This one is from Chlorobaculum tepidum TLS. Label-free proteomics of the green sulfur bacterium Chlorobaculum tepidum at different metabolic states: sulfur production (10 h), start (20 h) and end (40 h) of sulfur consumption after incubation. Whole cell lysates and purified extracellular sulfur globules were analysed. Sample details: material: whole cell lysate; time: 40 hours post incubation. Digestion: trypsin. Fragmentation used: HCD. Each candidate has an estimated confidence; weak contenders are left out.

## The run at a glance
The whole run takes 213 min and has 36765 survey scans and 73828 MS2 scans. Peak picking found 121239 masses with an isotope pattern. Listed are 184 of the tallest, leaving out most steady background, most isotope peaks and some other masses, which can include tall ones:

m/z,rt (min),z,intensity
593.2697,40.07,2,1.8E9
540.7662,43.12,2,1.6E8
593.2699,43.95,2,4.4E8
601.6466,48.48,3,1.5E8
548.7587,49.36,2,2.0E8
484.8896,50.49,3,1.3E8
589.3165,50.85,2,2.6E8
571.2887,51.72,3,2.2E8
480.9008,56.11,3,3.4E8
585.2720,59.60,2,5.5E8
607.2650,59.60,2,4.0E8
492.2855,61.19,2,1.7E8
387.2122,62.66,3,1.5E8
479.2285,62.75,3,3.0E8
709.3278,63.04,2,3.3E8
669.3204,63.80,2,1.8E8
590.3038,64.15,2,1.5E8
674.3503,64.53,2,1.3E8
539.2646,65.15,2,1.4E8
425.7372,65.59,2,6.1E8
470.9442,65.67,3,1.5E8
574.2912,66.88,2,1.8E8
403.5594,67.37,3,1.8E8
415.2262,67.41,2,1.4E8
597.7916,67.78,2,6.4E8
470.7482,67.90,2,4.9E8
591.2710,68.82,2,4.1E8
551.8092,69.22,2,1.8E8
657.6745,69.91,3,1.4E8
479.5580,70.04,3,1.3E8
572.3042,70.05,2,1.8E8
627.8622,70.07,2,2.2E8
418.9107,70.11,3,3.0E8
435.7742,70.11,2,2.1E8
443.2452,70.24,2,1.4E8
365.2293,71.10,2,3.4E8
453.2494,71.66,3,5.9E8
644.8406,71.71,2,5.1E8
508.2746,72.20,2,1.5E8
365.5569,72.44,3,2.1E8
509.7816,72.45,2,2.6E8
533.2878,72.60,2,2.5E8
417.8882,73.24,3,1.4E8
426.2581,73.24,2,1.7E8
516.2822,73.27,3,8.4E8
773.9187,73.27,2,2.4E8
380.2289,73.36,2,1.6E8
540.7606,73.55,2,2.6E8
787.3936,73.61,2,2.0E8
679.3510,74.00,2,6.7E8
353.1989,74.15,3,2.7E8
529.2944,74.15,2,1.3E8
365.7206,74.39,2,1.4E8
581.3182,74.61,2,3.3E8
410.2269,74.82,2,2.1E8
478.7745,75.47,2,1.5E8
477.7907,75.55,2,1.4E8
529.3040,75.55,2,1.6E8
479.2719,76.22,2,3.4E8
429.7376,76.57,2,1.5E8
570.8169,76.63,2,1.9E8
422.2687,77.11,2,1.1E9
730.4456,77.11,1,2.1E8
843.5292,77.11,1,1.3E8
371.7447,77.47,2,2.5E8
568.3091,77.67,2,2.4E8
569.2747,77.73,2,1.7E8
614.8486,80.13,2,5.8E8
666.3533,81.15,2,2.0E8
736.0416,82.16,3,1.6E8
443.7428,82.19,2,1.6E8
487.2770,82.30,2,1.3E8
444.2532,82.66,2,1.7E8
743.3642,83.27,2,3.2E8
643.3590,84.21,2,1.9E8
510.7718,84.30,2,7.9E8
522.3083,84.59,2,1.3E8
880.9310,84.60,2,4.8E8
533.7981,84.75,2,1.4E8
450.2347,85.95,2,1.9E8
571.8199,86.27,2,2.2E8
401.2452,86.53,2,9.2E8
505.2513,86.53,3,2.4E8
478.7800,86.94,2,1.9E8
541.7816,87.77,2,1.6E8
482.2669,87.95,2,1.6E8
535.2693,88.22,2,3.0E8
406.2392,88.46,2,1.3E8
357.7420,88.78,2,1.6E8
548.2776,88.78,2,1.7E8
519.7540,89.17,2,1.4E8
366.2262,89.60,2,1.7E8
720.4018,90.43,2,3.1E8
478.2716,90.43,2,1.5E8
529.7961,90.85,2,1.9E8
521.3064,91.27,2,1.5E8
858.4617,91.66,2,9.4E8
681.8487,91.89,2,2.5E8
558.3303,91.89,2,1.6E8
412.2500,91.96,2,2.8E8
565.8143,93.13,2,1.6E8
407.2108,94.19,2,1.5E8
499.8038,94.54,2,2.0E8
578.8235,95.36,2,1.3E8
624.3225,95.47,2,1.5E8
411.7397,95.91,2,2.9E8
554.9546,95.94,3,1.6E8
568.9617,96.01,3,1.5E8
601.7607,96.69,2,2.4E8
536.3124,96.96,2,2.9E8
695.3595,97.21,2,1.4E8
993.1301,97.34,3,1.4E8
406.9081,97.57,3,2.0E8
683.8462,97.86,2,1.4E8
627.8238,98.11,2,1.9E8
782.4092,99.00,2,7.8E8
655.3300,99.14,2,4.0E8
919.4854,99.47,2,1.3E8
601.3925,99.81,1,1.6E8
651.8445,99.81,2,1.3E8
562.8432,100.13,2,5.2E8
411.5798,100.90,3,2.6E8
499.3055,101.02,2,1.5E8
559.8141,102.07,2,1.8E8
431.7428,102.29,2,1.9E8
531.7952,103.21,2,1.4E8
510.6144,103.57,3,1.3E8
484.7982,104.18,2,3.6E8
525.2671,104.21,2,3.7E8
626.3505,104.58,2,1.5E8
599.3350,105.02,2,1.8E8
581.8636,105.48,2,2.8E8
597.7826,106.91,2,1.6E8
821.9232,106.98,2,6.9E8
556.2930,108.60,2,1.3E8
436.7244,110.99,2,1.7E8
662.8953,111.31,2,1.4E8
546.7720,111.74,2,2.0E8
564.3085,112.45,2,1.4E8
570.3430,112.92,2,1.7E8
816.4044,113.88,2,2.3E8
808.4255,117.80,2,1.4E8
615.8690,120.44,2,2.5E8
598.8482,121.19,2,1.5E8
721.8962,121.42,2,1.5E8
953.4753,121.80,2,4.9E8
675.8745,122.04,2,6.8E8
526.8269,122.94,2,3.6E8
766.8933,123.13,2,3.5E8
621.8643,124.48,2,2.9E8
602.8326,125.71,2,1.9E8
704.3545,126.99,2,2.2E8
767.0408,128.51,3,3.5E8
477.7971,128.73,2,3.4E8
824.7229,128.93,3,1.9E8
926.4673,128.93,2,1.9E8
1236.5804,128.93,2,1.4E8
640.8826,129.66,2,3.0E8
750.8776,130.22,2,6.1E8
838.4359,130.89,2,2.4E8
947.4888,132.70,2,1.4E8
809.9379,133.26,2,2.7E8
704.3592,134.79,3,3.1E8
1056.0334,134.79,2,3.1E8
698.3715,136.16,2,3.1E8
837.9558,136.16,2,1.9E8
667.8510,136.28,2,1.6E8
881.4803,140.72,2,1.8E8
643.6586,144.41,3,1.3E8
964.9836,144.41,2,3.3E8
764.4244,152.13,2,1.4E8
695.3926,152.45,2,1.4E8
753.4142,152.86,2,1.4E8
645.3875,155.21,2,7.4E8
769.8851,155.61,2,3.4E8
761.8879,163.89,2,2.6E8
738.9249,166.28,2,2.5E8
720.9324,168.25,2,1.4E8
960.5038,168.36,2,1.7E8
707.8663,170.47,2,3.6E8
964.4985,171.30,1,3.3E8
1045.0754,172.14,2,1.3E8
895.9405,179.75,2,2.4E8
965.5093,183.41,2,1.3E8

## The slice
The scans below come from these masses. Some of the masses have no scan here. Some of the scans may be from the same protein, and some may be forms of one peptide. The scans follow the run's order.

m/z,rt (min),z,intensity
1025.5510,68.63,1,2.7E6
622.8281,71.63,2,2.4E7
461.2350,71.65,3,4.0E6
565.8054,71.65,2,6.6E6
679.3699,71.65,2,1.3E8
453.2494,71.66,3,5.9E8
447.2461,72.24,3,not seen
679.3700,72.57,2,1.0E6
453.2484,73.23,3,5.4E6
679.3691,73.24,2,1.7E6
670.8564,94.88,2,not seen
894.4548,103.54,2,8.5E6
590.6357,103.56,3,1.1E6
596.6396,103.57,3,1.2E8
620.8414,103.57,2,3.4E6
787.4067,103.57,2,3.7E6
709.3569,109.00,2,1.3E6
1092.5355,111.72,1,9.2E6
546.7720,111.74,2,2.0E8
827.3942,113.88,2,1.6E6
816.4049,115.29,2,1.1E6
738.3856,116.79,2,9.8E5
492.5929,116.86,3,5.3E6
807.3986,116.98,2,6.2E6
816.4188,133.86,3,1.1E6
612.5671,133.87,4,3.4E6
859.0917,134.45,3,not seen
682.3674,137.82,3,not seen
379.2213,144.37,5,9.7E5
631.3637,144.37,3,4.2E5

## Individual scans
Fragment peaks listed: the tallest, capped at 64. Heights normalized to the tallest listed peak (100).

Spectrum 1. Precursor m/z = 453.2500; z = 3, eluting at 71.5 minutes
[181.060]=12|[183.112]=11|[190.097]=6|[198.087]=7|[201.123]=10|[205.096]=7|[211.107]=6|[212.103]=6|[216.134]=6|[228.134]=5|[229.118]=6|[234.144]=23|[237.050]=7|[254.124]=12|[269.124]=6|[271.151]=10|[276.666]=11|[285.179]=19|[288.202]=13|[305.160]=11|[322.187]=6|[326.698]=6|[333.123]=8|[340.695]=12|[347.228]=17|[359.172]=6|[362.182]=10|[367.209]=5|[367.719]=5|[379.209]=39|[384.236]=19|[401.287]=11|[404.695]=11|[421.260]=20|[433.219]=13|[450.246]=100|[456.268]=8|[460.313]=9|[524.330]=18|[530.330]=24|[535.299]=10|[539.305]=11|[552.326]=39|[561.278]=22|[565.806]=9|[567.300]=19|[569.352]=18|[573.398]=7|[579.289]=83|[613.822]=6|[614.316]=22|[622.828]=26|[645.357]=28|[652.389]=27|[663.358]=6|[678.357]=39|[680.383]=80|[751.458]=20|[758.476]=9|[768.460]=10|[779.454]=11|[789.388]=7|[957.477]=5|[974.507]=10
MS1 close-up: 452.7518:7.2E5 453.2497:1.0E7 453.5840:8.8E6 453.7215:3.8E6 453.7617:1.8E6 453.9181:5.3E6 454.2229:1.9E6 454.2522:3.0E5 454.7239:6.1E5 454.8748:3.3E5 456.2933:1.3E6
Peaks accounted for: 201.123 is VE-CO internal, 205.096 is GF internal, 211.107 is b2-NH3, 228.134 is b2, 229.118 is VE internal, 271.151 is NR internal, 276.666 is b5²⁺, 305.160 is y2-NH3, 322.187 is y2, 340.695 is b6²⁺, 362.182 is y3-NH3, 367.209 is b3-NH3, 379.209 is y3, 384.236 is b3, 433.219 is y4-NH3, 450.246 is y4, 524.330 is a5, 535.299 is b5-NH3, 552.326 is b5, 561.278 is y5-H2O, 565.806 is y10²⁺, 579.289 is y5, 613.822 is y11-H2O²⁺, 614.316 is y11-NH3²⁺, 622.828 is y11²⁺, 652.389 is a6, 663.358 is b6-NH3, 678.357 is y6, 680.383 is b6, 751.458 is a7, 779.454 is b7, 789.388 is y7-NH3, 957.477 is y9-NH3, 974.507 is y9
Proposed peptides:
- LNRPAQVEAGFR: near certain, 99%
Protein: Bacteriochlorophyll a protein (fmoA, Q46393)
Likely co-fragmented peptide: M(ox)GQLILSK (2+, m/z 453.26): 234.144 is y2, 333.123 is b3, 347.228 is y3, 460.313 is y4, 573.398 is y5, 758.476 is y7

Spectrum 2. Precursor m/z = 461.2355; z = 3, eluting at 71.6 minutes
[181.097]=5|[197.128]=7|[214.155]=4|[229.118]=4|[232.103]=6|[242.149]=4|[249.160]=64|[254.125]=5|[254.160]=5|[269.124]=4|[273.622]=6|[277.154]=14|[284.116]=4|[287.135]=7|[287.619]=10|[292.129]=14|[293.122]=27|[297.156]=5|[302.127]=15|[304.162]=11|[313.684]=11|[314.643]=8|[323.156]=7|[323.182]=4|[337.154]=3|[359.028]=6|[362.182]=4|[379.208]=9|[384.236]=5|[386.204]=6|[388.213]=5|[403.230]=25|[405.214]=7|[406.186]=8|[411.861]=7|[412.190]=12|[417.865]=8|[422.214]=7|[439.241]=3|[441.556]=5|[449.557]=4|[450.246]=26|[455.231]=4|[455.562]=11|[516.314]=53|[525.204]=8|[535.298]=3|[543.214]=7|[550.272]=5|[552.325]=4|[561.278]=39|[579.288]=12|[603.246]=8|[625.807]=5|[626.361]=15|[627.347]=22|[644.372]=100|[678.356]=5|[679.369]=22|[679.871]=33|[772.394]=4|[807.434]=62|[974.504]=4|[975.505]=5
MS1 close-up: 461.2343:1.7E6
Peaks accounted for: 293.122 is y5-H2O²⁺, 302.127 is y5²⁺, 362.182 is y3-NH3, 379.208 is y3, 384.236 is b3, 450.246 is y4, 455.231 is p-H2O³⁺, 455.562 is p-NH3³⁺, 535.298 is b5-NH3, 552.325 is b5, 603.246 is y5, 625.807 is y11-H2O²⁺
Proposed peptides:
- LNRPAQVEAGFR + an aluminium ion in place of three protons (+23.958 Da) (site open): toss-up, 40%
- other: toss-up, 60%
Protein: Bacteriochlorophyll a protein (fmoA, Q46393), if the peptide is right

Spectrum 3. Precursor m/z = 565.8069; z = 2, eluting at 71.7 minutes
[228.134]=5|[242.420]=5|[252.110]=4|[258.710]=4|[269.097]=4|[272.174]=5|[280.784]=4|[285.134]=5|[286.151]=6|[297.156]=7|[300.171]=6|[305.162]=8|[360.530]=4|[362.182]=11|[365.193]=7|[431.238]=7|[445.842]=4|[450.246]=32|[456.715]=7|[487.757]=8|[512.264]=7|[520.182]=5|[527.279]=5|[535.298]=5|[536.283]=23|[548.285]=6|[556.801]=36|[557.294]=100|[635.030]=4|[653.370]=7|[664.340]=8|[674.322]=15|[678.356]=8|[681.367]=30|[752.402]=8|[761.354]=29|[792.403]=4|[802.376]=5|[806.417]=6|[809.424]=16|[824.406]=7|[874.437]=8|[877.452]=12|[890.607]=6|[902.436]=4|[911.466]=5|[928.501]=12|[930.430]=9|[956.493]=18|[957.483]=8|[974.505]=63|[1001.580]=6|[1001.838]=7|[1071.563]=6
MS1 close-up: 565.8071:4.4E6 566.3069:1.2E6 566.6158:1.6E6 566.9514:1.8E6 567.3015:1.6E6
Against scan 1, this peptide measures about 227.13 Da lighter. The two peak together, so the shorter may have broken off the longer in the ion source. Shared peaks include scan 1's y4, y6 and y9.
Peaks accounted for: 228.134 is QV internal, 297.156 is PAQ internal, 305.162 is y2-NH3, 362.182 is y3-NH3, 450.246 is y4, 487.757 is y9²⁺, 535.298 is b5-NH3, 556.801 is p-H2O²⁺, 557.294 is p-NH3²⁺, 653.370 is a6, 664.340 is b6-NH3, 678.356 is y6, 681.367 is b6, 752.402 is b7, 792.403 is b8-NH3, 806.417 is y7, 809.424 is b8, 877.452 is y8, 928.501 is a9, 956.493 is b9, 957.483 is y9-NH3, 974.505 is y9
Proposed peptides:
- RPAQVEAGFR: near certain, 99%
Protein: Bacteriochlorophyll a protein (fmoA, Q46393)

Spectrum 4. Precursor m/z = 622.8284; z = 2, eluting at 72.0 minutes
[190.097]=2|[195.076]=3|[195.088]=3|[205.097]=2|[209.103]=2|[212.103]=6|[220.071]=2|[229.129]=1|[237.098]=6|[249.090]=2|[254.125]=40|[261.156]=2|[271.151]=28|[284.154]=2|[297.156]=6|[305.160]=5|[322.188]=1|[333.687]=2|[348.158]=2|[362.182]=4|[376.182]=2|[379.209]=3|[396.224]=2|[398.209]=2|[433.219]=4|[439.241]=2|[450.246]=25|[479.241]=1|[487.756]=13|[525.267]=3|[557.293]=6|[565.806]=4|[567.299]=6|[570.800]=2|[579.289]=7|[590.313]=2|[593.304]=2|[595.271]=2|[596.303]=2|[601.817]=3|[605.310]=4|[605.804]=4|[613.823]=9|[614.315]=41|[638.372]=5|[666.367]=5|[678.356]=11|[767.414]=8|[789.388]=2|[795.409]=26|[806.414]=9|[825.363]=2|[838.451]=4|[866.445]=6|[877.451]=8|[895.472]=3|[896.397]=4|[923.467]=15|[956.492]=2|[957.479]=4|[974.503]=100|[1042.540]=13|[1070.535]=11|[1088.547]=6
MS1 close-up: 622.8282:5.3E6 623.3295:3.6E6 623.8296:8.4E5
Against scan 1, the neutral mass is about 113.09 Da lighter. The two peak together, so the shorter may have broken off the longer in the ion source. The peaks in common include that scan's y2, y3, y4, y5, y6, y9 and y10²⁺. Moved by the same mass, divided by the ion's charge: scan 1's b3 to 271.151 (b2 here), b5 to 439.241 (b4 here), b6 to 567.299 (b5 here), b6²⁺ to 284.154 (b5²⁺ here), b7 to 666.367 (b6 here).
Peaks accounted for: 205.097 is GF internal, 254.125 is b2-NH3, 271.151 is b2, 284.154 is b5²⁺, 297.156 is PAQ internal, 305.160 is y2-NH3, 322.188 is y2, 333.687 is b6²⁺, 362.182 is y3-NH3, 379.209 is y3, 396.224 is PAQV internal, 398.209 is b7²⁺, 433.219 is y4-NH3, 439.241 is b4, 450.246 is y4, 479.241 is y9-NH3²⁺, 487.756 is y9²⁺, 525.267 is PAQVE internal, 557.293 is y10-NH3²⁺, 565.806 is y10²⁺, 567.299 is b5, 579.289 is y5, 596.303 is PAQVEA internal, 613.823 is p-H2O²⁺, 614.315 is p-NH3²⁺, 638.372 is a6, 666.367 is b6, 678.356 is y6, 767.414 is a7, 789.388 is y7-NH3, 795.409 is b7, 806.414 is y7, 838.451 is a8, 866.445 is b8, 877.451 is y8, 895.472 is a9, 923.467 is b9, 956.492 is y9-H2O, 957.479 is y9-NH3, 974.503 is y9, 1042.540 is a10, 1070.535 is b10
Proposed peptides:
- NRPAQVEAGFR: near certain, 99%
Protein: Bacteriochlorophyll a protein (fmoA, Q46393)

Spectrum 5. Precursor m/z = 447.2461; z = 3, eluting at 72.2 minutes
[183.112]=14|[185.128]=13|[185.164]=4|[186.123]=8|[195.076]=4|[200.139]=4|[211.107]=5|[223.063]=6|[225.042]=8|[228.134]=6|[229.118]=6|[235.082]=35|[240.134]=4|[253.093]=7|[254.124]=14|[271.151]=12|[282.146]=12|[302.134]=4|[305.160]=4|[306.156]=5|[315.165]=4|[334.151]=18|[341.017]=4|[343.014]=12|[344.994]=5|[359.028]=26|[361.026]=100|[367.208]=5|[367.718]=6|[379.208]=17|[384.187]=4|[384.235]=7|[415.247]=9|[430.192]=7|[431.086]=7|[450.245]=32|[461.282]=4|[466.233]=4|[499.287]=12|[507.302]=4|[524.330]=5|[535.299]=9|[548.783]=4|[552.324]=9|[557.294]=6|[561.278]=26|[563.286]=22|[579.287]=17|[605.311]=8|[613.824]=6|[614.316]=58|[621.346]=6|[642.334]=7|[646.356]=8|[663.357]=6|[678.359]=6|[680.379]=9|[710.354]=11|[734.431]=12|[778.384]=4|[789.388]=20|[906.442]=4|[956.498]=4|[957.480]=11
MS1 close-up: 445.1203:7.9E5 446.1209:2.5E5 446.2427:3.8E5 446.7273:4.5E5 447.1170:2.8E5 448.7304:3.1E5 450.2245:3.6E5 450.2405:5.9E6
Relative to scan 1, the neutral mass is about 18.01 Da lighter. The peaks in common include that scan's b2, b3, b5, b6, y3 and y4. Moved by the same mass, divided by the ion's charge: scan 1's y5 to 561.278, y9 to 956.498, y11²⁺ to 613.824.
Peaks accounted for: 200.139 is a2, 211.107 is b2-NH3, 228.134 is b2, 282.146 is VE(-h2o)A internal, 305.160 is y2-NH3, 367.208 is b3-NH3, 379.208 is y3, 384.235 is b3, 450.245 is y4, 524.330 is a5, 535.299 is b5-NH3, 552.324 is b5, 561.278 is y5, 605.311 is y11-NH3²⁺, 613.824 is y11²⁺, 642.334 is y6-H2O, 663.357 is b6-NH3, 680.379 is b6, 956.498 is y9
Proposed peptides:
- LNRPAQVE(-h2o)AGFR: likely, 70%
- other: long shot, 30%
Protein: Bacteriochlorophyll a protein (fmoA, Q46393), if the peptide is right

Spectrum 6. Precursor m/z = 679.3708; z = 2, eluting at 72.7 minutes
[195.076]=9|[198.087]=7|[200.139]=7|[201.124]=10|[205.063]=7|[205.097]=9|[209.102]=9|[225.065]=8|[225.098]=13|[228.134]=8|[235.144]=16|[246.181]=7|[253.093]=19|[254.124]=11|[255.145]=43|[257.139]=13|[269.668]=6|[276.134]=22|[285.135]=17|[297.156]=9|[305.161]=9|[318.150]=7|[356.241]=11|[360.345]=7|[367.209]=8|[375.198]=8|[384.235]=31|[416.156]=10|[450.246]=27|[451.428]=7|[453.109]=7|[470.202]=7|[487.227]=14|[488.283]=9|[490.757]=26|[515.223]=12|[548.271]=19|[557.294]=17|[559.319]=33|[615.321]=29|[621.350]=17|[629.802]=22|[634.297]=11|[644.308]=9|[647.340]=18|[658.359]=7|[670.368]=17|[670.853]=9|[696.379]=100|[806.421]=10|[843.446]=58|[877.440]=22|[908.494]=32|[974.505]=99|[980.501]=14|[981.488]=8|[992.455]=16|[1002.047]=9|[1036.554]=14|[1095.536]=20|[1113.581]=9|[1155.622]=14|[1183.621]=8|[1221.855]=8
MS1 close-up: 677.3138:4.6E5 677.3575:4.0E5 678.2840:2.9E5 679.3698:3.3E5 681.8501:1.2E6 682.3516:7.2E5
The same neutral mass as scan 1, in a different charge state. Recurring here: scan 1's b2, b3, y4 and y9.
Peaks accounted for: 200.139 is a2, 228.134 is b2, 276.134 is AGF internal, 297.156 is PAQ internal, 305.161 is y2-NH3, 356.241 is a3, 367.209 is b3-NH3, 384.235 is b3, 450.246 is y4, 557.294 is y10-NH3²⁺, 670.368 is p-H2O²⁺, 670.853 is p-NH3²⁺, 806.421 is y7, 908.494 is b8, 974.505 is y9, 1036.554 is b10, 1113.581 is y10-NH3, 1155.622 is a11, 1183.621 is b11
Proposed peptides:
- LNRPAQVEAGFR: near certain, 99%
Protein: Bacteriochlorophyll a protein (fmoA, Q46393)
Likely co-fragmented peptide: VYDHFHAIAER (2+, m/z 679.34): 375.198 is y3, 488.283 is y4, 515.223 is b4, 559.319 is y5, 696.379 is y6, 843.446 is y7, 980.501 is y8, 1095.536 is y9

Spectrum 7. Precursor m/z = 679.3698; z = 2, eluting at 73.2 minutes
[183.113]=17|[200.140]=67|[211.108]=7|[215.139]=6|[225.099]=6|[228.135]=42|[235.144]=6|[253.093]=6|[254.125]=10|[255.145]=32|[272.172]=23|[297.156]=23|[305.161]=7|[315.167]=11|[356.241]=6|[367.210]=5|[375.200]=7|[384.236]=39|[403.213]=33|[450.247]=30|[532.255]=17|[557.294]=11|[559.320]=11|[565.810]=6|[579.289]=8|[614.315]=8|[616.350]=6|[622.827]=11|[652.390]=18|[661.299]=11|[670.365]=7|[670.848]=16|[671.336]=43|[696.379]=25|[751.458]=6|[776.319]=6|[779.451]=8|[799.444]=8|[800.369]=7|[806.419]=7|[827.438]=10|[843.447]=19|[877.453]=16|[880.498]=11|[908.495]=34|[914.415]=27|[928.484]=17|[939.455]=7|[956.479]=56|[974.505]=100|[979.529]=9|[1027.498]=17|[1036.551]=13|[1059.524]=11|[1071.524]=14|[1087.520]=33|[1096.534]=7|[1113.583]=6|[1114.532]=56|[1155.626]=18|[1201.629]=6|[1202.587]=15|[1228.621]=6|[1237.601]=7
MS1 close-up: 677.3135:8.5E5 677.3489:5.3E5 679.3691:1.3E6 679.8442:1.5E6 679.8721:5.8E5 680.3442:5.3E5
Same precursor as scan 6. Recurring here: that scan's b2, b3, b8, b10, y4, y7 and y9.
Peaks accounted for: 200.140 is a2, 211.108 is b2-NH3, 228.135 is b2, 297.156 is PAQ internal, 305.161 is y2-NH3, 356.241 is a3, 367.210 is b3-NH3, 384.236 is b3, 450.247 is y4, 557.294 is y10-NH3²⁺, 565.810 is y10²⁺, 579.289 is y5, 614.315 is y11-NH3²⁺, 622.827 is y11²⁺, 670.365 is p-H2O²⁺, 751.458 is a7, 779.451 is b7, 806.419 is y7, 877.453 is y8, 880.498 is a8, 908.495 is b8, 974.505 is y9, 979.529 is b9, 1036.551 is b10, 1113.583 is y10-NH3
Proposed peptides:
- LNRPAQVEAGFR: near certain, 99%
Protein: Bacteriochlorophyll a protein (fmoA, Q46393)

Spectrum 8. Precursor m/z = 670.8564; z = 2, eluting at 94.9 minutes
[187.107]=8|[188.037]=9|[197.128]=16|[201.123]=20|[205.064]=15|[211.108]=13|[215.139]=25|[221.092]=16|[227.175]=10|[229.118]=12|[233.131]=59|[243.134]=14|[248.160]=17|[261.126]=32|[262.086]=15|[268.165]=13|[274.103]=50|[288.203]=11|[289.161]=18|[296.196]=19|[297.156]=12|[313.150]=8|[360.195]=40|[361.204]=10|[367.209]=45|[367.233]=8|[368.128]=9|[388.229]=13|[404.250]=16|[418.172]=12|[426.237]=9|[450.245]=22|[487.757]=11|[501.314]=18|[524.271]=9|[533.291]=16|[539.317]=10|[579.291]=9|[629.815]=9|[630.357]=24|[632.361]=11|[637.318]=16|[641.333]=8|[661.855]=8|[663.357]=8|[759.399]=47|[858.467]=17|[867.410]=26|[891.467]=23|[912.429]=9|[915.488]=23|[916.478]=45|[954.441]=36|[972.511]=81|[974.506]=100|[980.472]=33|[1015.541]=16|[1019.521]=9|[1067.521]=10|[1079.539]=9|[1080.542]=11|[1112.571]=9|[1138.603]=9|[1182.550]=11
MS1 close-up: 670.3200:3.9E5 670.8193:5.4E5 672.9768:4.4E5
Relative to scan 7, this peptide measures about 17.03 Da lighter. The peaks in common include scan 7's y4, y5 and y9. Shifted by that mass: that scan's b2 to 211.108, b3 to 367.209, b8 to 891.467, b10 to 1019.521.
Peaks accounted for: 211.108 is b2, 367.209 is b3, 450.245 is y4, 487.757 is y9²⁺, 579.291 is y5, 661.855 is p-H2O²⁺, 663.357 is b6, 891.467 is b8, 974.506 is y9, 1019.521 is b10
Proposed peptides:
- LN(-nh3)RPAQVEAGFR: likely, 70%
- other: long shot, 30%
Protein: Bacteriochlorophyll a protein (fmoA, Q46393), if the peptide is right

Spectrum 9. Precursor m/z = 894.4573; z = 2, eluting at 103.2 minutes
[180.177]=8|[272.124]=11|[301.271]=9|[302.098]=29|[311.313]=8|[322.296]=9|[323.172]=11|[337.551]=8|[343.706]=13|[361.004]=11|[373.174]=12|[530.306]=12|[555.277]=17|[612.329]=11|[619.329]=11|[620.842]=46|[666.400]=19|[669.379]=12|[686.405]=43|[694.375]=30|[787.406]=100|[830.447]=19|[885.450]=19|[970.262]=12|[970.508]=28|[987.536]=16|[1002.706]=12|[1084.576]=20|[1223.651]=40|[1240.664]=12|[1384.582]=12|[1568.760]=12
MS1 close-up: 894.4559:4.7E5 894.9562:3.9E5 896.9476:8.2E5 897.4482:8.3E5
Peaks accounted for: 272.124 is b3, 302.098 is DGE internal, 373.174 is SVDA internal, 555.277 is PGVSVD internal, 612.329 is y13-NH3²⁺, 620.842 is y13²⁺, 669.379 is y7-NH3, 686.405 is y7, 694.375 is y14²⁺, 787.406 is y16²⁺, 885.450 is p-H2O²⁺, 970.508 is y10-NH3, 987.536 is y10, 1223.651 is y13-NH3, 1240.664 is y13
Proposed peptides:
- VDGEFPGVSVDAGGGLRR: very likely, 90%
Protein: Bacteriochlorophyll a protein (fmoA, Q46393)

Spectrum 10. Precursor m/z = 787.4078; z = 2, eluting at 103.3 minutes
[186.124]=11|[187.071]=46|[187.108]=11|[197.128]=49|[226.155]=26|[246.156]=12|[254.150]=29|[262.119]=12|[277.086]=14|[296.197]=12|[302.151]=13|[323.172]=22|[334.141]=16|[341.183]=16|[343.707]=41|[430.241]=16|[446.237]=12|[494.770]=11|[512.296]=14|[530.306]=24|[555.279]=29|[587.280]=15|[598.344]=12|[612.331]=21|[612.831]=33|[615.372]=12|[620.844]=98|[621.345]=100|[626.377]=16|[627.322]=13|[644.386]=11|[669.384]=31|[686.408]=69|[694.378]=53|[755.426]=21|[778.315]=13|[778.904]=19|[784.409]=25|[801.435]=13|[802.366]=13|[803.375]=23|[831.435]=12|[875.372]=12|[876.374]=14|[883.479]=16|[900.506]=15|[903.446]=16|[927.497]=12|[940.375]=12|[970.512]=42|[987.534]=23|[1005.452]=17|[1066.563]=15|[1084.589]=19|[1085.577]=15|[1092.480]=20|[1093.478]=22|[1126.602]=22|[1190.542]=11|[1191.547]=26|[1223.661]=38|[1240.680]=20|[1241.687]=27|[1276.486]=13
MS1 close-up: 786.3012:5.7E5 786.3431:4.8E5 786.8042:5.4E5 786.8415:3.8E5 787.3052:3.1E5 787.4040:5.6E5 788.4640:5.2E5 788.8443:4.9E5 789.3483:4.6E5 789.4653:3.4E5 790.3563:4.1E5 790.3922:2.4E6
Compared with scan 9, this peptide measures about 214.10 Da lighter. Recurring here: that scan's y7, y10, y13, y13²⁺ and y14²⁺.
Peaks accounted for: 187.071 is b2, 187.108 is VS internal, 254.150 is PGV internal, 302.151 is FPG internal, 334.141 is b3, 341.183 is PGVS internal, 555.279 is PGVSVD internal, 587.280 is b6, 598.344 is y6-NH3, 612.331 is y13-NH3²⁺, 615.372 is y6, 620.844 is y13²⁺, 621.345 is y13²⁺ isotope, 669.384 is y7-NH3, 686.408 is y7, 694.378 is y14²⁺, 778.904 is p-NH3²⁺, 784.409 is y8-NH3, 801.435 is y8, 883.479 is y9-NH3, 900.506 is y9, 970.512 is y10-NH3, 987.534 is y10, 1126.602 is y12-NH3, 1223.661 is y13-NH3, 1240.680 is y13, 1241.687 is y13 isotope
Proposed peptides:
- GEFPGVSVDAGGGLRR: very likely, 90%
Protein: Bacteriochlorophyll a protein (fmoA, Q46393)

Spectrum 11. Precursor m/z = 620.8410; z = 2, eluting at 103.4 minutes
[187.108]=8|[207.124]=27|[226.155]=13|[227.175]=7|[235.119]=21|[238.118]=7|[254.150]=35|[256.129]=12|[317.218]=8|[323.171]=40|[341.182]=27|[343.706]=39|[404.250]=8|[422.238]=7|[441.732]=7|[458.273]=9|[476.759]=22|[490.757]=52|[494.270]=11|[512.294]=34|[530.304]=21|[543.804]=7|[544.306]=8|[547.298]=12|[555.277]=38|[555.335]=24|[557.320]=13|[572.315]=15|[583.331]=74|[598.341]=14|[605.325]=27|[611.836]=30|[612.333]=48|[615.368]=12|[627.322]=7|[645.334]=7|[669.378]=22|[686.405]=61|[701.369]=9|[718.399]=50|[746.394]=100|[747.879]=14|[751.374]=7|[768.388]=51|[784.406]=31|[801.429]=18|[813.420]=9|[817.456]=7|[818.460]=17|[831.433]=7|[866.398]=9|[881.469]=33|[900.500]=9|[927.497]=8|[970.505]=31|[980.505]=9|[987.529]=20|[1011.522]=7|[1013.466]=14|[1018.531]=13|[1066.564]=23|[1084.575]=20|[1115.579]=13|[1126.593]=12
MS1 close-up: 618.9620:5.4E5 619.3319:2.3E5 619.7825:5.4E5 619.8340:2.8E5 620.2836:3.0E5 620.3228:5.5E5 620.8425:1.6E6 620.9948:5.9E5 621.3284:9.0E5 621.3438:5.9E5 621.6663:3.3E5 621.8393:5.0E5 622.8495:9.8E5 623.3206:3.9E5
Relative to scan 10, the neutral mass is about 333.13 Da lighter. Shared peaks include scan 10's y6, y7, y8, y9 and y10. Moved by the same mass: scan 10's b6 to 254.150 (b3 here).
Peaks accounted for: 187.108 is VS internal, 226.155 is a3, 254.150 is b3, 323.171 is b4-H2O, 341.182 is b4, 343.706 is y7²⁺, 422.238 is b5-H2O, 494.270 is y10²⁺, 543.804 is y11²⁺, 544.306 is y11²⁺ isotope, 555.277 is b6, 572.315 is y12²⁺, 598.341 is y6-NH3, 611.836 is p-H2O²⁺, 612.333 is p-NH3²⁺, 615.368 is y6, 669.378 is y7-NH3, 686.405 is y7, 784.406 is y8-NH3, 801.429 is y8, 900.500 is y9, 970.505 is y10-NH3, 987.529 is y10, 1066.564 is b12, 1126.593 is y12-NH3
Proposed peptides:
- PGVSVDAGGGLRR: near certain, 99%
Protein: Bacteriochlorophyll a protein (fmoA, Q46393)

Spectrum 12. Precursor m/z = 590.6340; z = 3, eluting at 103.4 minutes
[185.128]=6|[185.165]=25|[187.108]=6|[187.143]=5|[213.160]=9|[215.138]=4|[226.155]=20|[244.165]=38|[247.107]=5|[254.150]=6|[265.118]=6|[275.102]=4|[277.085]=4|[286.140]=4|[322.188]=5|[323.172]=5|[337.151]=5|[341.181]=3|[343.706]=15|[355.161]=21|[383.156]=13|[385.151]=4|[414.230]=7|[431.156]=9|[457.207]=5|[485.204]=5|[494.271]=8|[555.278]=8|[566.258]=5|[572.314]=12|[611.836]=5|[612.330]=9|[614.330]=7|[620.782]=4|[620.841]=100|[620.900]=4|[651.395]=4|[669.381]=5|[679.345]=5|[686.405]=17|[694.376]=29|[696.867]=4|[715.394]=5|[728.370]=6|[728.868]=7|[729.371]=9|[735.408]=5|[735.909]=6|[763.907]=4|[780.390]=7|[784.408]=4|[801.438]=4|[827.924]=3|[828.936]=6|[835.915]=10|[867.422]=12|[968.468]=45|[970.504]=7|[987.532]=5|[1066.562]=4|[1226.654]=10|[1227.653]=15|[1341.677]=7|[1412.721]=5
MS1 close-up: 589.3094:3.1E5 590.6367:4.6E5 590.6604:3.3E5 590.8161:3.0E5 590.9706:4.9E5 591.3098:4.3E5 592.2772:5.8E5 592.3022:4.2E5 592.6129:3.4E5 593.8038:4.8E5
Peaks accounted for: 254.150 is PGV internal, 286.140 is VDA internal, 341.181 is PGVS internal, 343.706 is y7²⁺, 355.161 is a4, 383.156 is b4, 431.156 is D(-h2o)GEF internal, 494.271 is y10²⁺, 555.278 is PGVSVD internal, 572.314 is y12²⁺, 611.836 is y13-H2O²⁺, 612.330 is y13-NH3²⁺, 620.841 is y13²⁺, 669.381 is y7-NH3, 686.405 is y7, 694.376 is y14²⁺, 784.408 is y8-NH3, 801.438 is y8, 835.915 is y17²⁺, 970.504 is y10-NH3, 987.532 is y10
Proposed peptides:
- VD(-h2o)GEFPGVSVDAGGGLRR: long shot, 25%
- VDGE(-h2o)FPGVSVDAGGGLRR: long shot, 15%
- other: toss-up, 60%
Localization is not certain.
Protein: Bacteriochlorophyll a protein (fmoA, Q46393), if the peptide is right

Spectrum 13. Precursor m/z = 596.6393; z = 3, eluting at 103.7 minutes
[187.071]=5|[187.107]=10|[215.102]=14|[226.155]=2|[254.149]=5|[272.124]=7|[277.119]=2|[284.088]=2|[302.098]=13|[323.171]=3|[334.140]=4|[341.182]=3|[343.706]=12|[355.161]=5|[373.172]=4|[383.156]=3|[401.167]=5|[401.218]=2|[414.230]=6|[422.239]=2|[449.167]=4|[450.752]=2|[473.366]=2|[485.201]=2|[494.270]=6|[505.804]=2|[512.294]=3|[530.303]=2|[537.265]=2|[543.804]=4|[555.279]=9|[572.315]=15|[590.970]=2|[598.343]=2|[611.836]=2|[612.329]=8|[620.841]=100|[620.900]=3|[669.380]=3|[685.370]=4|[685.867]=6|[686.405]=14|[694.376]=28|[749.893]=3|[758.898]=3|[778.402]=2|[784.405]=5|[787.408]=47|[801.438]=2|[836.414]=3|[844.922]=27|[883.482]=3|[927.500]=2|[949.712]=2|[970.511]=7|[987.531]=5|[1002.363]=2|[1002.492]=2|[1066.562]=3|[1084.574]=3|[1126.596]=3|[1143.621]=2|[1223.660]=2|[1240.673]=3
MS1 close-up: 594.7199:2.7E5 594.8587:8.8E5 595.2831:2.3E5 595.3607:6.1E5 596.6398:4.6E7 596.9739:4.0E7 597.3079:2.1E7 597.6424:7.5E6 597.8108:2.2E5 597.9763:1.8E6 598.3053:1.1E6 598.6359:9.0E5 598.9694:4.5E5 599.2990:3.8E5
The same neutral mass as scan 9, in a different charge state. Shared peaks include that scan's b3, y7, y10, y13, y13²⁺, y14²⁺ and y16²⁺.
Peaks accounted for: 187.071 is GE internal, 187.107 is a2, 215.102 is b2, 254.149 is PGV internal, 272.124 is b3, 277.119 is EF internal, 284.088 is DGE-H2O internal, 302.098 is DGE internal, 334.140 is GEF internal, 341.182 is PGVS internal, 343.706 is y7²⁺, 373.172 is a4, 383.156 is b4-H2O, 401.167 is b4, 401.218 is y8²⁺, 449.167 is DGEF internal, 450.752 is y9²⁺, 494.270 is y10²⁺, 543.804 is y11²⁺, 555.279 is PGVSVD internal, 572.315 is y12²⁺, 590.970 is p-NH3³⁺, 598.343 is y6-NH3, 611.836 is y13-H2O²⁺, 612.329 is y13-NH3²⁺, 620.841 is y13²⁺, 669.380 is y7-NH3, 685.370 is y14-H2O²⁺, 685.867 is y14-NH3²⁺, 686.405 is y7, 694.376 is y14²⁺, 749.893 is y15-H2O²⁺, 758.898 is y15²⁺, 778.402 is y16-H2O²⁺, 784.405 is y8-NH3, 787.408 is y16²⁺, 801.438 is y8, 836.414 is y17-NH3²⁺, 844.922 is y17²⁺, 883.482 is y9-NH3, 970.511 is y10-NH3, 987.531 is y10, 1126.596 is y12-NH3, 1143.621 is y12, 1223.660 is y13-NH3, 1240.673 is y13
Proposed peptides:
- VDGEFPGVSVDAGGGLRR: near certain, 99%
Protein: Bacteriochlorophyll a protein (fmoA, Q46393)

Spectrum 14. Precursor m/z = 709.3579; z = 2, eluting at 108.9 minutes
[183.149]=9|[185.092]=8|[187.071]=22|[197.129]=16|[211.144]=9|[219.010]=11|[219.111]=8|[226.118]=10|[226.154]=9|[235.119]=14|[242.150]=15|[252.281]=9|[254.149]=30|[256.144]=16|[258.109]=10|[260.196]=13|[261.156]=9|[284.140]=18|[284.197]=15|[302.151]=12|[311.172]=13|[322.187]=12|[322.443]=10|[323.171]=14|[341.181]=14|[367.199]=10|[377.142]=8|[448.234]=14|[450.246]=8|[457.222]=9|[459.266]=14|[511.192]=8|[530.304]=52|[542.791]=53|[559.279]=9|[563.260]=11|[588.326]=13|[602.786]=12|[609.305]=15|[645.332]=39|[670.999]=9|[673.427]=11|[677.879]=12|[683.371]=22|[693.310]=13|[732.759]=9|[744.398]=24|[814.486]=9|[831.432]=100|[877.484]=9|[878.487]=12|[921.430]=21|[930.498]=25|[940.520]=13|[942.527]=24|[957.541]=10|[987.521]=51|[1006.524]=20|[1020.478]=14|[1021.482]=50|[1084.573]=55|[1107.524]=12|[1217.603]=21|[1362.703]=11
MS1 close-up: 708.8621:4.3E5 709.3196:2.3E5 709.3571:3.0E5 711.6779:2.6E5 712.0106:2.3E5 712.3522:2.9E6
Relative to scan 10, this peptide measures about 156.10 Da lighter. Recurring here: that scan's b2. Moved by the same mass: scan 10's y6 to 459.266 (y5 here), y7 to 530.304 (y6 here), y8 to 645.332 (y7 here), y9 to 744.398 (y8 here), y10 to 831.432 (y9 here).
Peaks accounted for: 187.071 is b2, 254.149 is PGV internal, 302.151 is FPG internal, 323.171 is y7²⁺, 341.181 is PGVS internal, 459.266 is y5, 530.304 is y6, 542.791 is y12²⁺, 645.332 is y7, 744.398 is y8, 831.432 is y9, 930.498 is y10, 987.521 is y11, 1084.573 is y12
Proposed peptides:
- GEFPGVSVDAGGGLR: near certain, 99%
Protein: Bacteriochlorophyll a protein (fmoA, Q46393)

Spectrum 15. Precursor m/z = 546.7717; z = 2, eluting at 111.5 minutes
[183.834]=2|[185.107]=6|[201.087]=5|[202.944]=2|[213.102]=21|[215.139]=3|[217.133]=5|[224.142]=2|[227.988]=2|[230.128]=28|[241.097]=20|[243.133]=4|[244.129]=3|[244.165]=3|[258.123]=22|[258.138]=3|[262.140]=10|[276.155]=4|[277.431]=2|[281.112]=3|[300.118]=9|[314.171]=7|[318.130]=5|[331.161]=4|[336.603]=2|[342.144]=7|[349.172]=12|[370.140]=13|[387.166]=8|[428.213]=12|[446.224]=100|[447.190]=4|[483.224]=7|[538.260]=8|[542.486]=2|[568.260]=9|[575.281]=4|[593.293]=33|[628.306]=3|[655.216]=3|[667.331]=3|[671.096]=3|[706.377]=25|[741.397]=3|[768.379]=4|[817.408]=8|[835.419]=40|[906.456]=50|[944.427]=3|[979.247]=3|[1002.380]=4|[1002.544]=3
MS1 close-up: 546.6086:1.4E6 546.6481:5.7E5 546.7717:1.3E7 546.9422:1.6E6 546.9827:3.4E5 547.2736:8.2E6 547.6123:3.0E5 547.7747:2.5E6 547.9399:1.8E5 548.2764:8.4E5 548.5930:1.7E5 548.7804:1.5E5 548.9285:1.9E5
Peaks accounted for: 201.087 is AE internal, 215.139 is EL-CO internal, 230.128 is a2, 243.133 is EL internal, 244.129 is y2-H2O, 258.123 is b2, 262.140 is y2, 300.118 is PSD internal, 314.171 is AEL internal, 331.161 is y3-H2O, 349.172 is y3, 387.166 is b3, 428.213 is y4-H2O, 446.224 is y4, 447.190 is FPSD internal, 538.260 is p-NH3²⁺, 575.281 is y5-H2O, 593.293 is y5, 706.377 is y6, 817.408 is y7-H2O, 835.419 is y7, 906.456 is y8
Proposed peptides:
- WAELFPSDK: near certain, 99%
Protein: Bacteriochlorophyll a protein (fmoA, Q46393)

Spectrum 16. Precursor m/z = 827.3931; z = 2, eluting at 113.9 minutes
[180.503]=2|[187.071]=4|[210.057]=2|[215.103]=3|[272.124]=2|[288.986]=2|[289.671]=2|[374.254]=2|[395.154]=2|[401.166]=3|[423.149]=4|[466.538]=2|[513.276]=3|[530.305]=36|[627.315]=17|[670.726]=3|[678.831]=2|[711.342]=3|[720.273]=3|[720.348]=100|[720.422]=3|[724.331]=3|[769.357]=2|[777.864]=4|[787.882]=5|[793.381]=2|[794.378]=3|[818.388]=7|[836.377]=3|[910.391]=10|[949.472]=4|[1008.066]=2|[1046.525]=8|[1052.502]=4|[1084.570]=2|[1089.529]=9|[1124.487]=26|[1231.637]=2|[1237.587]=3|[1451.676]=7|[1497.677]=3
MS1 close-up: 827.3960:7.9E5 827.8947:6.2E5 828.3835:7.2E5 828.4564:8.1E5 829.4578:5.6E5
Peaks accounted for: 187.071 is DA internal, 215.103 is b2, 272.124 is b3, 395.154 is a4, 423.149 is b4, 513.276 is y6-NH3, 530.305 is y6, 627.315 is y7-H2O, 711.342 is y15-H2O²⁺, 720.348 is y15²⁺, 777.864 is y16²⁺, 818.388 is p-H2O²⁺, 910.391 is b9, 1084.570 is y12, 1124.487 is b11, 1231.637 is y13
Proposed peptides:
- VDGEFPGVSVDAGGGLR and a sodium ion in place of a proton (+21.982 Da), position not fixed by the fragments: toss-up, 40%
- other: toss-up, 60%
Protein: Bacteriochlorophyll a protein (fmoA, Q46393), if the peptide is right

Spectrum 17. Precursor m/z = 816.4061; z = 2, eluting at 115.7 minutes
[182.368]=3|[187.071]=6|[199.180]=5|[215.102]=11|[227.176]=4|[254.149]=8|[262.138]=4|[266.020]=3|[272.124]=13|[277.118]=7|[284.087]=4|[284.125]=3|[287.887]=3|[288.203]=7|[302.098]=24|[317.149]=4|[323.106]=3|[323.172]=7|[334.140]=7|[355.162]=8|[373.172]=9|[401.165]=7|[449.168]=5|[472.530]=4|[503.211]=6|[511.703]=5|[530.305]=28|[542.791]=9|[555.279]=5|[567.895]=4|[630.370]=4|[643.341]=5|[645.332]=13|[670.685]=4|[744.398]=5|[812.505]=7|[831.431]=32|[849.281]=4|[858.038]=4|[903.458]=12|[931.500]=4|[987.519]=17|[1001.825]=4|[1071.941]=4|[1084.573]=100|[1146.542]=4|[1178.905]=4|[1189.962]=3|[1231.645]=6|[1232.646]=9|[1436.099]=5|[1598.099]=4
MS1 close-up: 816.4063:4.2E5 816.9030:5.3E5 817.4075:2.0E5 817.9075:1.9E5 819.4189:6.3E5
Against scan 13, this peptide measures about 156.10 Da lighter. The peaks in common include that scan's b2, b3 and b4. Moved by the same mass: that scan's y7 to 530.305 (y6 here), y8 to 645.332 (y7 here), y10 to 831.431 (y9 here), y12 to 987.519 (y11 here), y13 to 1084.573 (y12 here).
Peaks accounted for: 187.071 is GE internal, 215.102 is b2, 254.149 is PGV internal, 272.124 is b3, 277.118 is EF internal, 284.087 is DGE-H2O internal, 288.203 is y2, 302.098 is DGE internal, 334.140 is GEF internal, 373.172 is a4, 401.165 is b4, 449.168 is DGEF internal, 530.305 is y6, 542.791 is y12²⁺, 555.279 is PGVSVD internal, 645.332 is y7, 744.398 is y8, 831.431 is y9, 987.519 is y11, 1084.573 is y12, 1231.645 is y13
Proposed peptides:
- VDGEFPGVSVDAGGGLR: near certain, 99%
Protein: Bacteriochlorophyll a protein (fmoA, Q46393)

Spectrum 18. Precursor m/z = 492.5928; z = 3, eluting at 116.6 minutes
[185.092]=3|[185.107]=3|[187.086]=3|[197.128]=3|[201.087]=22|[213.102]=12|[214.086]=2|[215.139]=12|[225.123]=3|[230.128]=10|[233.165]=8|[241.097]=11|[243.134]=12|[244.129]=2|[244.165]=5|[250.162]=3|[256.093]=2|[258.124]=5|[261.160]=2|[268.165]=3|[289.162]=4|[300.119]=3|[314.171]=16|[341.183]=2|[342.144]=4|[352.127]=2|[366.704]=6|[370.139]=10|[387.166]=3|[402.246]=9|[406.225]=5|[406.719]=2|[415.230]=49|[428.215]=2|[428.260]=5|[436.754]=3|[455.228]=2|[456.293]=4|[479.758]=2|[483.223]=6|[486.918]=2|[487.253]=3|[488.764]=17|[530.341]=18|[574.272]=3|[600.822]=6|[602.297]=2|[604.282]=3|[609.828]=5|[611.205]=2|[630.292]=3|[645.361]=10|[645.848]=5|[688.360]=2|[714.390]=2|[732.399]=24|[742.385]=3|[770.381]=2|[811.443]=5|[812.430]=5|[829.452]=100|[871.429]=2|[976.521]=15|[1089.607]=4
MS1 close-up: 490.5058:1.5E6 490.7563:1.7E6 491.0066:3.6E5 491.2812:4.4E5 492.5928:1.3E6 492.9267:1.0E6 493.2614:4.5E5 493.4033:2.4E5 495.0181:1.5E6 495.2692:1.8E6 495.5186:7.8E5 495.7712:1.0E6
Compared with scan 15, this peptide measures about 383.23 Da heavier. Shared peaks include scan 15's b2 and b3. Moved by the same mass: scan 15's y2 to 645.361 (y5 here), y3 to 732.399 (y6 here), y4 to 829.452 (y7 here), y5 to 976.521 (y8 here), y6 to 1089.607 (y9 here).
Peaks accounted for: 185.092 is PS internal, 201.087 is AE internal, 215.139 is EL-CO internal, 225.123 is EL-H2O internal, 230.128 is a2, 233.165 is LF-CO internal, 243.134 is EL internal, 244.129 is DK internal, 258.124 is b2, 261.160 is LF internal, 289.162 is y2, 300.119 is PSD internal, 314.171 is AEL internal, 366.704 is y6²⁺, 387.166 is b3, 402.246 is y3, 406.225 is y7-H2O²⁺, 406.719 is y7-NH3²⁺, 415.230 is y7²⁺, 428.215 is PSDK internal, 479.758 is y8-H2O²⁺, 486.918 is p-NH3³⁺, 487.253 is ELFP internal, 488.764 is y8²⁺, 530.341 is y4, 600.822 is y10-H2O²⁺, 609.828 is y10²⁺, 645.361 is y5, 714.390 is y6-H2O, 732.399 is y6, 811.443 is y7-H2O, 812.430 is y7-NH3, 829.452 is y7, 976.521 is y8, 1089.607 is y9
Proposed peptides:
- WAELFPSDKLNR: near certain, 99%
Protein: Bacteriochlorophyll a protein (fmoA, Q46393)

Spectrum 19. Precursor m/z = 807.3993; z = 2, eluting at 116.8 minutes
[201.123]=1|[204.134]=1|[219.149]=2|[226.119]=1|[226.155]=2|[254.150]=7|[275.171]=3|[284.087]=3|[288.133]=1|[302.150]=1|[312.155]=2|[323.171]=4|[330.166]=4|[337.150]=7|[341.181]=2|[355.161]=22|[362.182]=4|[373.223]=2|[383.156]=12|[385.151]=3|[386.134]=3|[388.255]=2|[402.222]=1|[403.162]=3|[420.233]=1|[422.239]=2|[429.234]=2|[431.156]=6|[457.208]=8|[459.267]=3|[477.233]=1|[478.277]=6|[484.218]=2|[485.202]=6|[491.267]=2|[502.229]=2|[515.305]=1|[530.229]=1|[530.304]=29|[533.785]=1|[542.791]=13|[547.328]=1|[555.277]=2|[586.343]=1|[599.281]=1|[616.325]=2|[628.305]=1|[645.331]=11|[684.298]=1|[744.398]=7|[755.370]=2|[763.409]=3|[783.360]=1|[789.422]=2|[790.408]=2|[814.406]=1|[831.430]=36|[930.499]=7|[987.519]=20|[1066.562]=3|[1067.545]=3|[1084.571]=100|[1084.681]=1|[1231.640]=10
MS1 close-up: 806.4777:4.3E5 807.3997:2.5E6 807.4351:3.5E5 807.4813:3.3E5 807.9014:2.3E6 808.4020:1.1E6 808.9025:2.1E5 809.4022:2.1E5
Compared with scan 17, this peptide measures about 18.01 Da lighter. Recurring here: scan 17's y6, y7, y8, y9, y11, y12, y12²⁺ and y13. Shifted by that mass: scan 17's b4 to 383.156.
Peaks accounted for: 226.119 is a3, 254.150 is PGV internal, 284.087 is D(-h2o)GE internal, 302.150 is FPG internal, 341.181 is PGVS internal, 355.161 is a4, 383.156 is b4, 431.156 is D(-h2o)GEF internal, 459.267 is y5, 502.229 is a5, 530.229 is b5, 530.304 is y6, 533.785 is y12-H2O²⁺, 542.791 is y12²⁺, 555.277 is PGVSVD internal, 616.325 is y13²⁺, 628.305 is y7-NH3, 645.331 is y7, 684.298 is b7, 744.398 is y8, 755.370 is a8, 783.360 is b8, 814.406 is y9-NH3, 831.430 is y9, 930.499 is y10, 987.519 is y11, 1066.562 is y12-H2O, 1067.545 is y12-NH3, 1084.571 is y12, 1231.640 is y13
Proposed peptides:
- VD(-h2o)GEFPGVSVDAGGGLR: toss-up, 60%
- VDGE(-h2o)FPGVSVDAGGGLR: long shot, 30%
- other: long shot, 10%
Localization is not certain.
Protein: Bacteriochlorophyll a protein (fmoA, Q46393)

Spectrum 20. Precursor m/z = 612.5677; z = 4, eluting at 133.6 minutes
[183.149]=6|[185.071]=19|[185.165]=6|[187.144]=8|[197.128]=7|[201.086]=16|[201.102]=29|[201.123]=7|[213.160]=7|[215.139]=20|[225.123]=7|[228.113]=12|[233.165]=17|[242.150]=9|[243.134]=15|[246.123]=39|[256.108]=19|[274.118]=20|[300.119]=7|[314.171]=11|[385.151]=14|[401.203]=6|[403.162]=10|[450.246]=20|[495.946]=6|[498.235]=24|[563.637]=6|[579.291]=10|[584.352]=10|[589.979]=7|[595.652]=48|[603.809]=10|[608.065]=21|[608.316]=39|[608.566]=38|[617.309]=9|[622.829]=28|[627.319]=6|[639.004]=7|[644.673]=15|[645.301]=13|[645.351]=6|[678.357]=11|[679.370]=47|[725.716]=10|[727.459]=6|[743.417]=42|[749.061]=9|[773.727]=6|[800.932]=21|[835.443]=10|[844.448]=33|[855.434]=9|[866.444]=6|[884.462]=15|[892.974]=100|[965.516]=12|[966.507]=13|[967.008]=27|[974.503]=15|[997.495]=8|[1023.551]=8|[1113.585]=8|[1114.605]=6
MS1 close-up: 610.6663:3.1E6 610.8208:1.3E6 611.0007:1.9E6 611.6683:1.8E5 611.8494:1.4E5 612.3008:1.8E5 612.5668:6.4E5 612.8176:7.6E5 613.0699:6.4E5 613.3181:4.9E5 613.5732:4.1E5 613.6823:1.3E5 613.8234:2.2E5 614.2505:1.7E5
Compared with scan 1, the neutral mass is about 1089.51 Da heavier. Recurring here: scan 1's y4, y5, y6, y9 and y11²⁺.
Peaks accounted for: 201.086 is AE internal, 215.139 is EL-CO internal, 225.123 is EL-H2O internal, 243.134 is EL internal, 246.123 is a2, 256.108 is b2-H2O, 274.118 is b2, 300.119 is PSD internal, 314.171 is AEL internal, 385.151 is b3-H2O, 403.162 is b3, 450.246 is y4, 495.946 is y13³⁺, 498.235 is b4-H2O, 579.291 is y5, 595.652 is y16³⁺, 608.065 is p-H2O⁴⁺, 608.316 is p-NH3⁴⁺, 608.566 is p-NH3⁴⁺ isotope, 622.829 is y11²⁺, 644.673 is y17³⁺, 645.301 is b5-H2O, 678.357 is y6, 679.370 is y12²⁺, 743.417 is y13²⁺, 749.061 is y20³⁺, 800.932 is y14²⁺, 835.443 is y15-H2O²⁺, 844.448 is y15²⁺, 884.462 is y16-NH3²⁺, 892.974 is y16²⁺, 966.507 is y17²⁺, 967.008 is y17²⁺ isotope, 974.503 is y9, 1113.585 is y10-NH3
Proposed peptides:
- W(ox)AELFPSDKLNRPAQVEAGFR: very likely, 90%
Protein: Bacteriochlorophyll a protein (fmoA, Q46393)

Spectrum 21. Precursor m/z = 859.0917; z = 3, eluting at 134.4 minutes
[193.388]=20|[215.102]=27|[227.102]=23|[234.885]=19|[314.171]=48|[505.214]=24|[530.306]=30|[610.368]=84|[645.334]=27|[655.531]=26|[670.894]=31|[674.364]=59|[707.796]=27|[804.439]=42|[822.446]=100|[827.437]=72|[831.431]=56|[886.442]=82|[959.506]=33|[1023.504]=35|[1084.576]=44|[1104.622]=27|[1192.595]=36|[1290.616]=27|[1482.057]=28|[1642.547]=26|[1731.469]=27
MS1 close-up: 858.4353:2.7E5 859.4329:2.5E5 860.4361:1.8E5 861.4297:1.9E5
Compared with scan 17, the neutral mass is about 943.46 Da heavier. The peaks in common include that scan's y6, y7, y9 and y12.
Peaks accounted for: 530.306 is y6, 645.334 is y7, 831.431 is y9, 1084.576 is y12
Proposed peptides:
- SDSQGIEVKVDGEFPGVSVDAGGGLR: toss-up, 60%
- other: toss-up, 40%
Protein: Bacteriochlorophyll a protein (fmoA, Q46393), if the peptide is right

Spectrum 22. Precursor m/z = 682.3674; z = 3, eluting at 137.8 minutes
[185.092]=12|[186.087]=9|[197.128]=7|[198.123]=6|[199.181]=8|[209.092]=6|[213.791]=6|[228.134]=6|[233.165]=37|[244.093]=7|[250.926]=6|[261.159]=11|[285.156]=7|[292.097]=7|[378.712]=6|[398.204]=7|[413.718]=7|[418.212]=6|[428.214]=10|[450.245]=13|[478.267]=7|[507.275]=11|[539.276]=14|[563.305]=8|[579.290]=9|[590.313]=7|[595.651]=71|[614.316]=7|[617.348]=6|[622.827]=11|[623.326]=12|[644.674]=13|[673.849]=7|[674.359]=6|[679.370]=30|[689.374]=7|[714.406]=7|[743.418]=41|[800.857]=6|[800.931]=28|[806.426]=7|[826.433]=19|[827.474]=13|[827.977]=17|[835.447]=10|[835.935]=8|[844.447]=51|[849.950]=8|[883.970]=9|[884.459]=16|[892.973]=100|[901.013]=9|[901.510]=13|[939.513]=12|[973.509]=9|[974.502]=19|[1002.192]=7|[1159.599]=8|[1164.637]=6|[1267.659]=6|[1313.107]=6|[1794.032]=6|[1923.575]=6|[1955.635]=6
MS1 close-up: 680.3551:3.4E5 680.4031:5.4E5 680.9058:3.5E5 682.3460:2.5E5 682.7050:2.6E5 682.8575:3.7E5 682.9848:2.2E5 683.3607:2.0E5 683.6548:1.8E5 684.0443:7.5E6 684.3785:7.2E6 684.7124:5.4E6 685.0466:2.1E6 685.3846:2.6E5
Relative to scan 1, the neutral mass is about 687.35 Da heavier. The peaks in common include scan 1's y4, y5, y9 and y11²⁺.
Peaks accounted for: 185.092 is PS internal, 228.134 is LN internal, 233.165 is a2, 261.159 is b2, 428.214 is PSDK internal, 450.245 is y4, 579.290 is y5, 595.651 is y16³⁺, 614.316 is y11-NH3²⁺, 622.827 is y11²⁺, 623.326 is y11²⁺ isotope, 644.674 is y17³⁺, 679.370 is y12²⁺, 743.418 is y13²⁺, 800.931 is y14²⁺, 835.447 is y15-H2O²⁺, 835.935 is y15-NH3²⁺, 844.447 is y15²⁺, 883.970 is y16-H2O²⁺, 884.459 is y16-NH3²⁺, 892.973 is y16²⁺, 974.502 is y9
Proposed peptides:
- LFPSDKLNRPAQVEAGFR: near certain, 99%
Protein: Bacteriochlorophyll a protein (fmoA, Q46393)

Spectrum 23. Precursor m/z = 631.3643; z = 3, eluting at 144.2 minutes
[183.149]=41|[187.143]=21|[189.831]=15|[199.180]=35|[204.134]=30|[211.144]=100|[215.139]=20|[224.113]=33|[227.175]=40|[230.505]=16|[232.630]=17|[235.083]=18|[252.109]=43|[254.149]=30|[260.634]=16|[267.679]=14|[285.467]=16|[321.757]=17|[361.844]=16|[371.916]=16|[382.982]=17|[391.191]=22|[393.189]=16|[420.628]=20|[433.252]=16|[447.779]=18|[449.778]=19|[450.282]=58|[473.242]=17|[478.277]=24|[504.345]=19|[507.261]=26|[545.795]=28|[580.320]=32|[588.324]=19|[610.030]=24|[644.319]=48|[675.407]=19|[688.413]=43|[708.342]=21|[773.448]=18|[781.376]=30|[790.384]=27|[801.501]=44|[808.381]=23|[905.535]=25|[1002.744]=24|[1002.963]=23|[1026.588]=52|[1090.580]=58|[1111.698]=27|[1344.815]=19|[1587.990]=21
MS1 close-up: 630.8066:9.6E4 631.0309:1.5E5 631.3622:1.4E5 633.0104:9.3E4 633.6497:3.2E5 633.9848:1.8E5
Peaks accounted for: 199.180 is a2, 204.134 is y2, 227.175 is b2, 391.191 is y7²⁺, 449.778 is b8²⁺, 450.282 is a4, 478.277 is b4, 507.261 is y5, 545.795 is y10²⁺, 580.320 is y6-CH4SO, 644.319 is y6, 688.413 is b6, 781.376 is y7, 801.501 is b7, 1026.588 is y10-CH4SO, 1090.580 is y10
Proposed peptides:
- ILNHPLIPLVHHGM(ox)VGK with an M+1 precursor: near certain, 99%
Protein: Bacteriochlorophyll a protein (fmoA, Q46393)

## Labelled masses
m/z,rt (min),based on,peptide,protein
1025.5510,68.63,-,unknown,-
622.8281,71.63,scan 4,NRPAQVEAGFR,fmoA
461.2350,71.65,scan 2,LNRPAQVEAGFR with an aluminium ion in place of three protons (+23.958 Da); the site is not settled (only a guess),"fmoA, if the peptide is right"
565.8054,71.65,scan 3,RPAQVEAGFR,fmoA
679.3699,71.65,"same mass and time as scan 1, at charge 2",LNRPAQVEAGFR,fmoA
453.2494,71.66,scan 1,LNRPAQVEAGFR,fmoA
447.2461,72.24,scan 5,LNRPAQVE(-h2o)AGFR (uncertain),"fmoA, if the peptide is right"
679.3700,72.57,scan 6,LNRPAQVEAGFR,fmoA
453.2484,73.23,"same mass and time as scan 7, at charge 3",LNRPAQVEAGFR,fmoA
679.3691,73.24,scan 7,LNRPAQVEAGFR,fmoA
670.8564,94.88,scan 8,LN(-nh3)RPAQVEAGFR (uncertain),"fmoA, if the peptide is right"
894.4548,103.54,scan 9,VDGEFPGVSVDAGGGLRR,fmoA
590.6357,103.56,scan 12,VD(-h2o)GEFPGVSVDAGGGLRR (only a guess),"fmoA, if the peptide is right"
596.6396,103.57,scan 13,VDGEFPGVSVDAGGGLRR,fmoA
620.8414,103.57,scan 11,PGVSVDAGGGLRR,fmoA
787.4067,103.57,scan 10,GEFPGVSVDAGGGLRR,fmoA
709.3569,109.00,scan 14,GEFPGVSVDAGGGLR,fmoA
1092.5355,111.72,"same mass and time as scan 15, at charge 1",WAELFPSDK,fmoA
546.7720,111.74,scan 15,WAELFPSDK,fmoA
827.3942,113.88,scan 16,"VDGEFPGVSVDAGGGLR, carrying a sodium ion in place of a proton (+21.982 Da) at an undetermined site (only a guess)","fmoA, if the peptide is right"
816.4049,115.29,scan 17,VDGEFPGVSVDAGGGLR,fmoA
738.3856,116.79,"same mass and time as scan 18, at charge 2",WAELFPSDKLNR,fmoA
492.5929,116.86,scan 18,WAELFPSDKLNR,fmoA
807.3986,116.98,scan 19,VD(-h2o)GEFPGVSVDAGGGLR (site uncertain),fmoA
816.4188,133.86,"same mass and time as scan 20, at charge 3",W(ox)AELFPSDKLNRPAQVEAGFR,fmoA
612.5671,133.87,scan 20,W(ox)AELFPSDKLNRPAQVEAGFR,fmoA
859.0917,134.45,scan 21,SDSQGIEVKVDGEFPGVSVDAGGGLR (uncertain),"fmoA, if the peptide is right"
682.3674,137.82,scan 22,LFPSDKLNRPAQVEAGFR,fmoA
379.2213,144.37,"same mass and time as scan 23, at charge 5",ILNHPLIPLVHHGM(ox)VGK with an M+1 precursor,fmoA
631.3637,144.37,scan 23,ILNHPLIPLVHHGM(ox)VGK with an M+1 precursor,fmoA

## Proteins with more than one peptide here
- Scans 1, 3, 4, 6, 7, 9, 10, 11, 13, 14, 15, 17, 18, 19, 20, 22 and 23: 13 peptides of Bacteriochlorophyll a protein (fmoA, Q46393). These scans cover residues 239-259 and 269-303 of its 366 residues. Scans 2, 5, 8, 12, 16 and 21 may belong here too.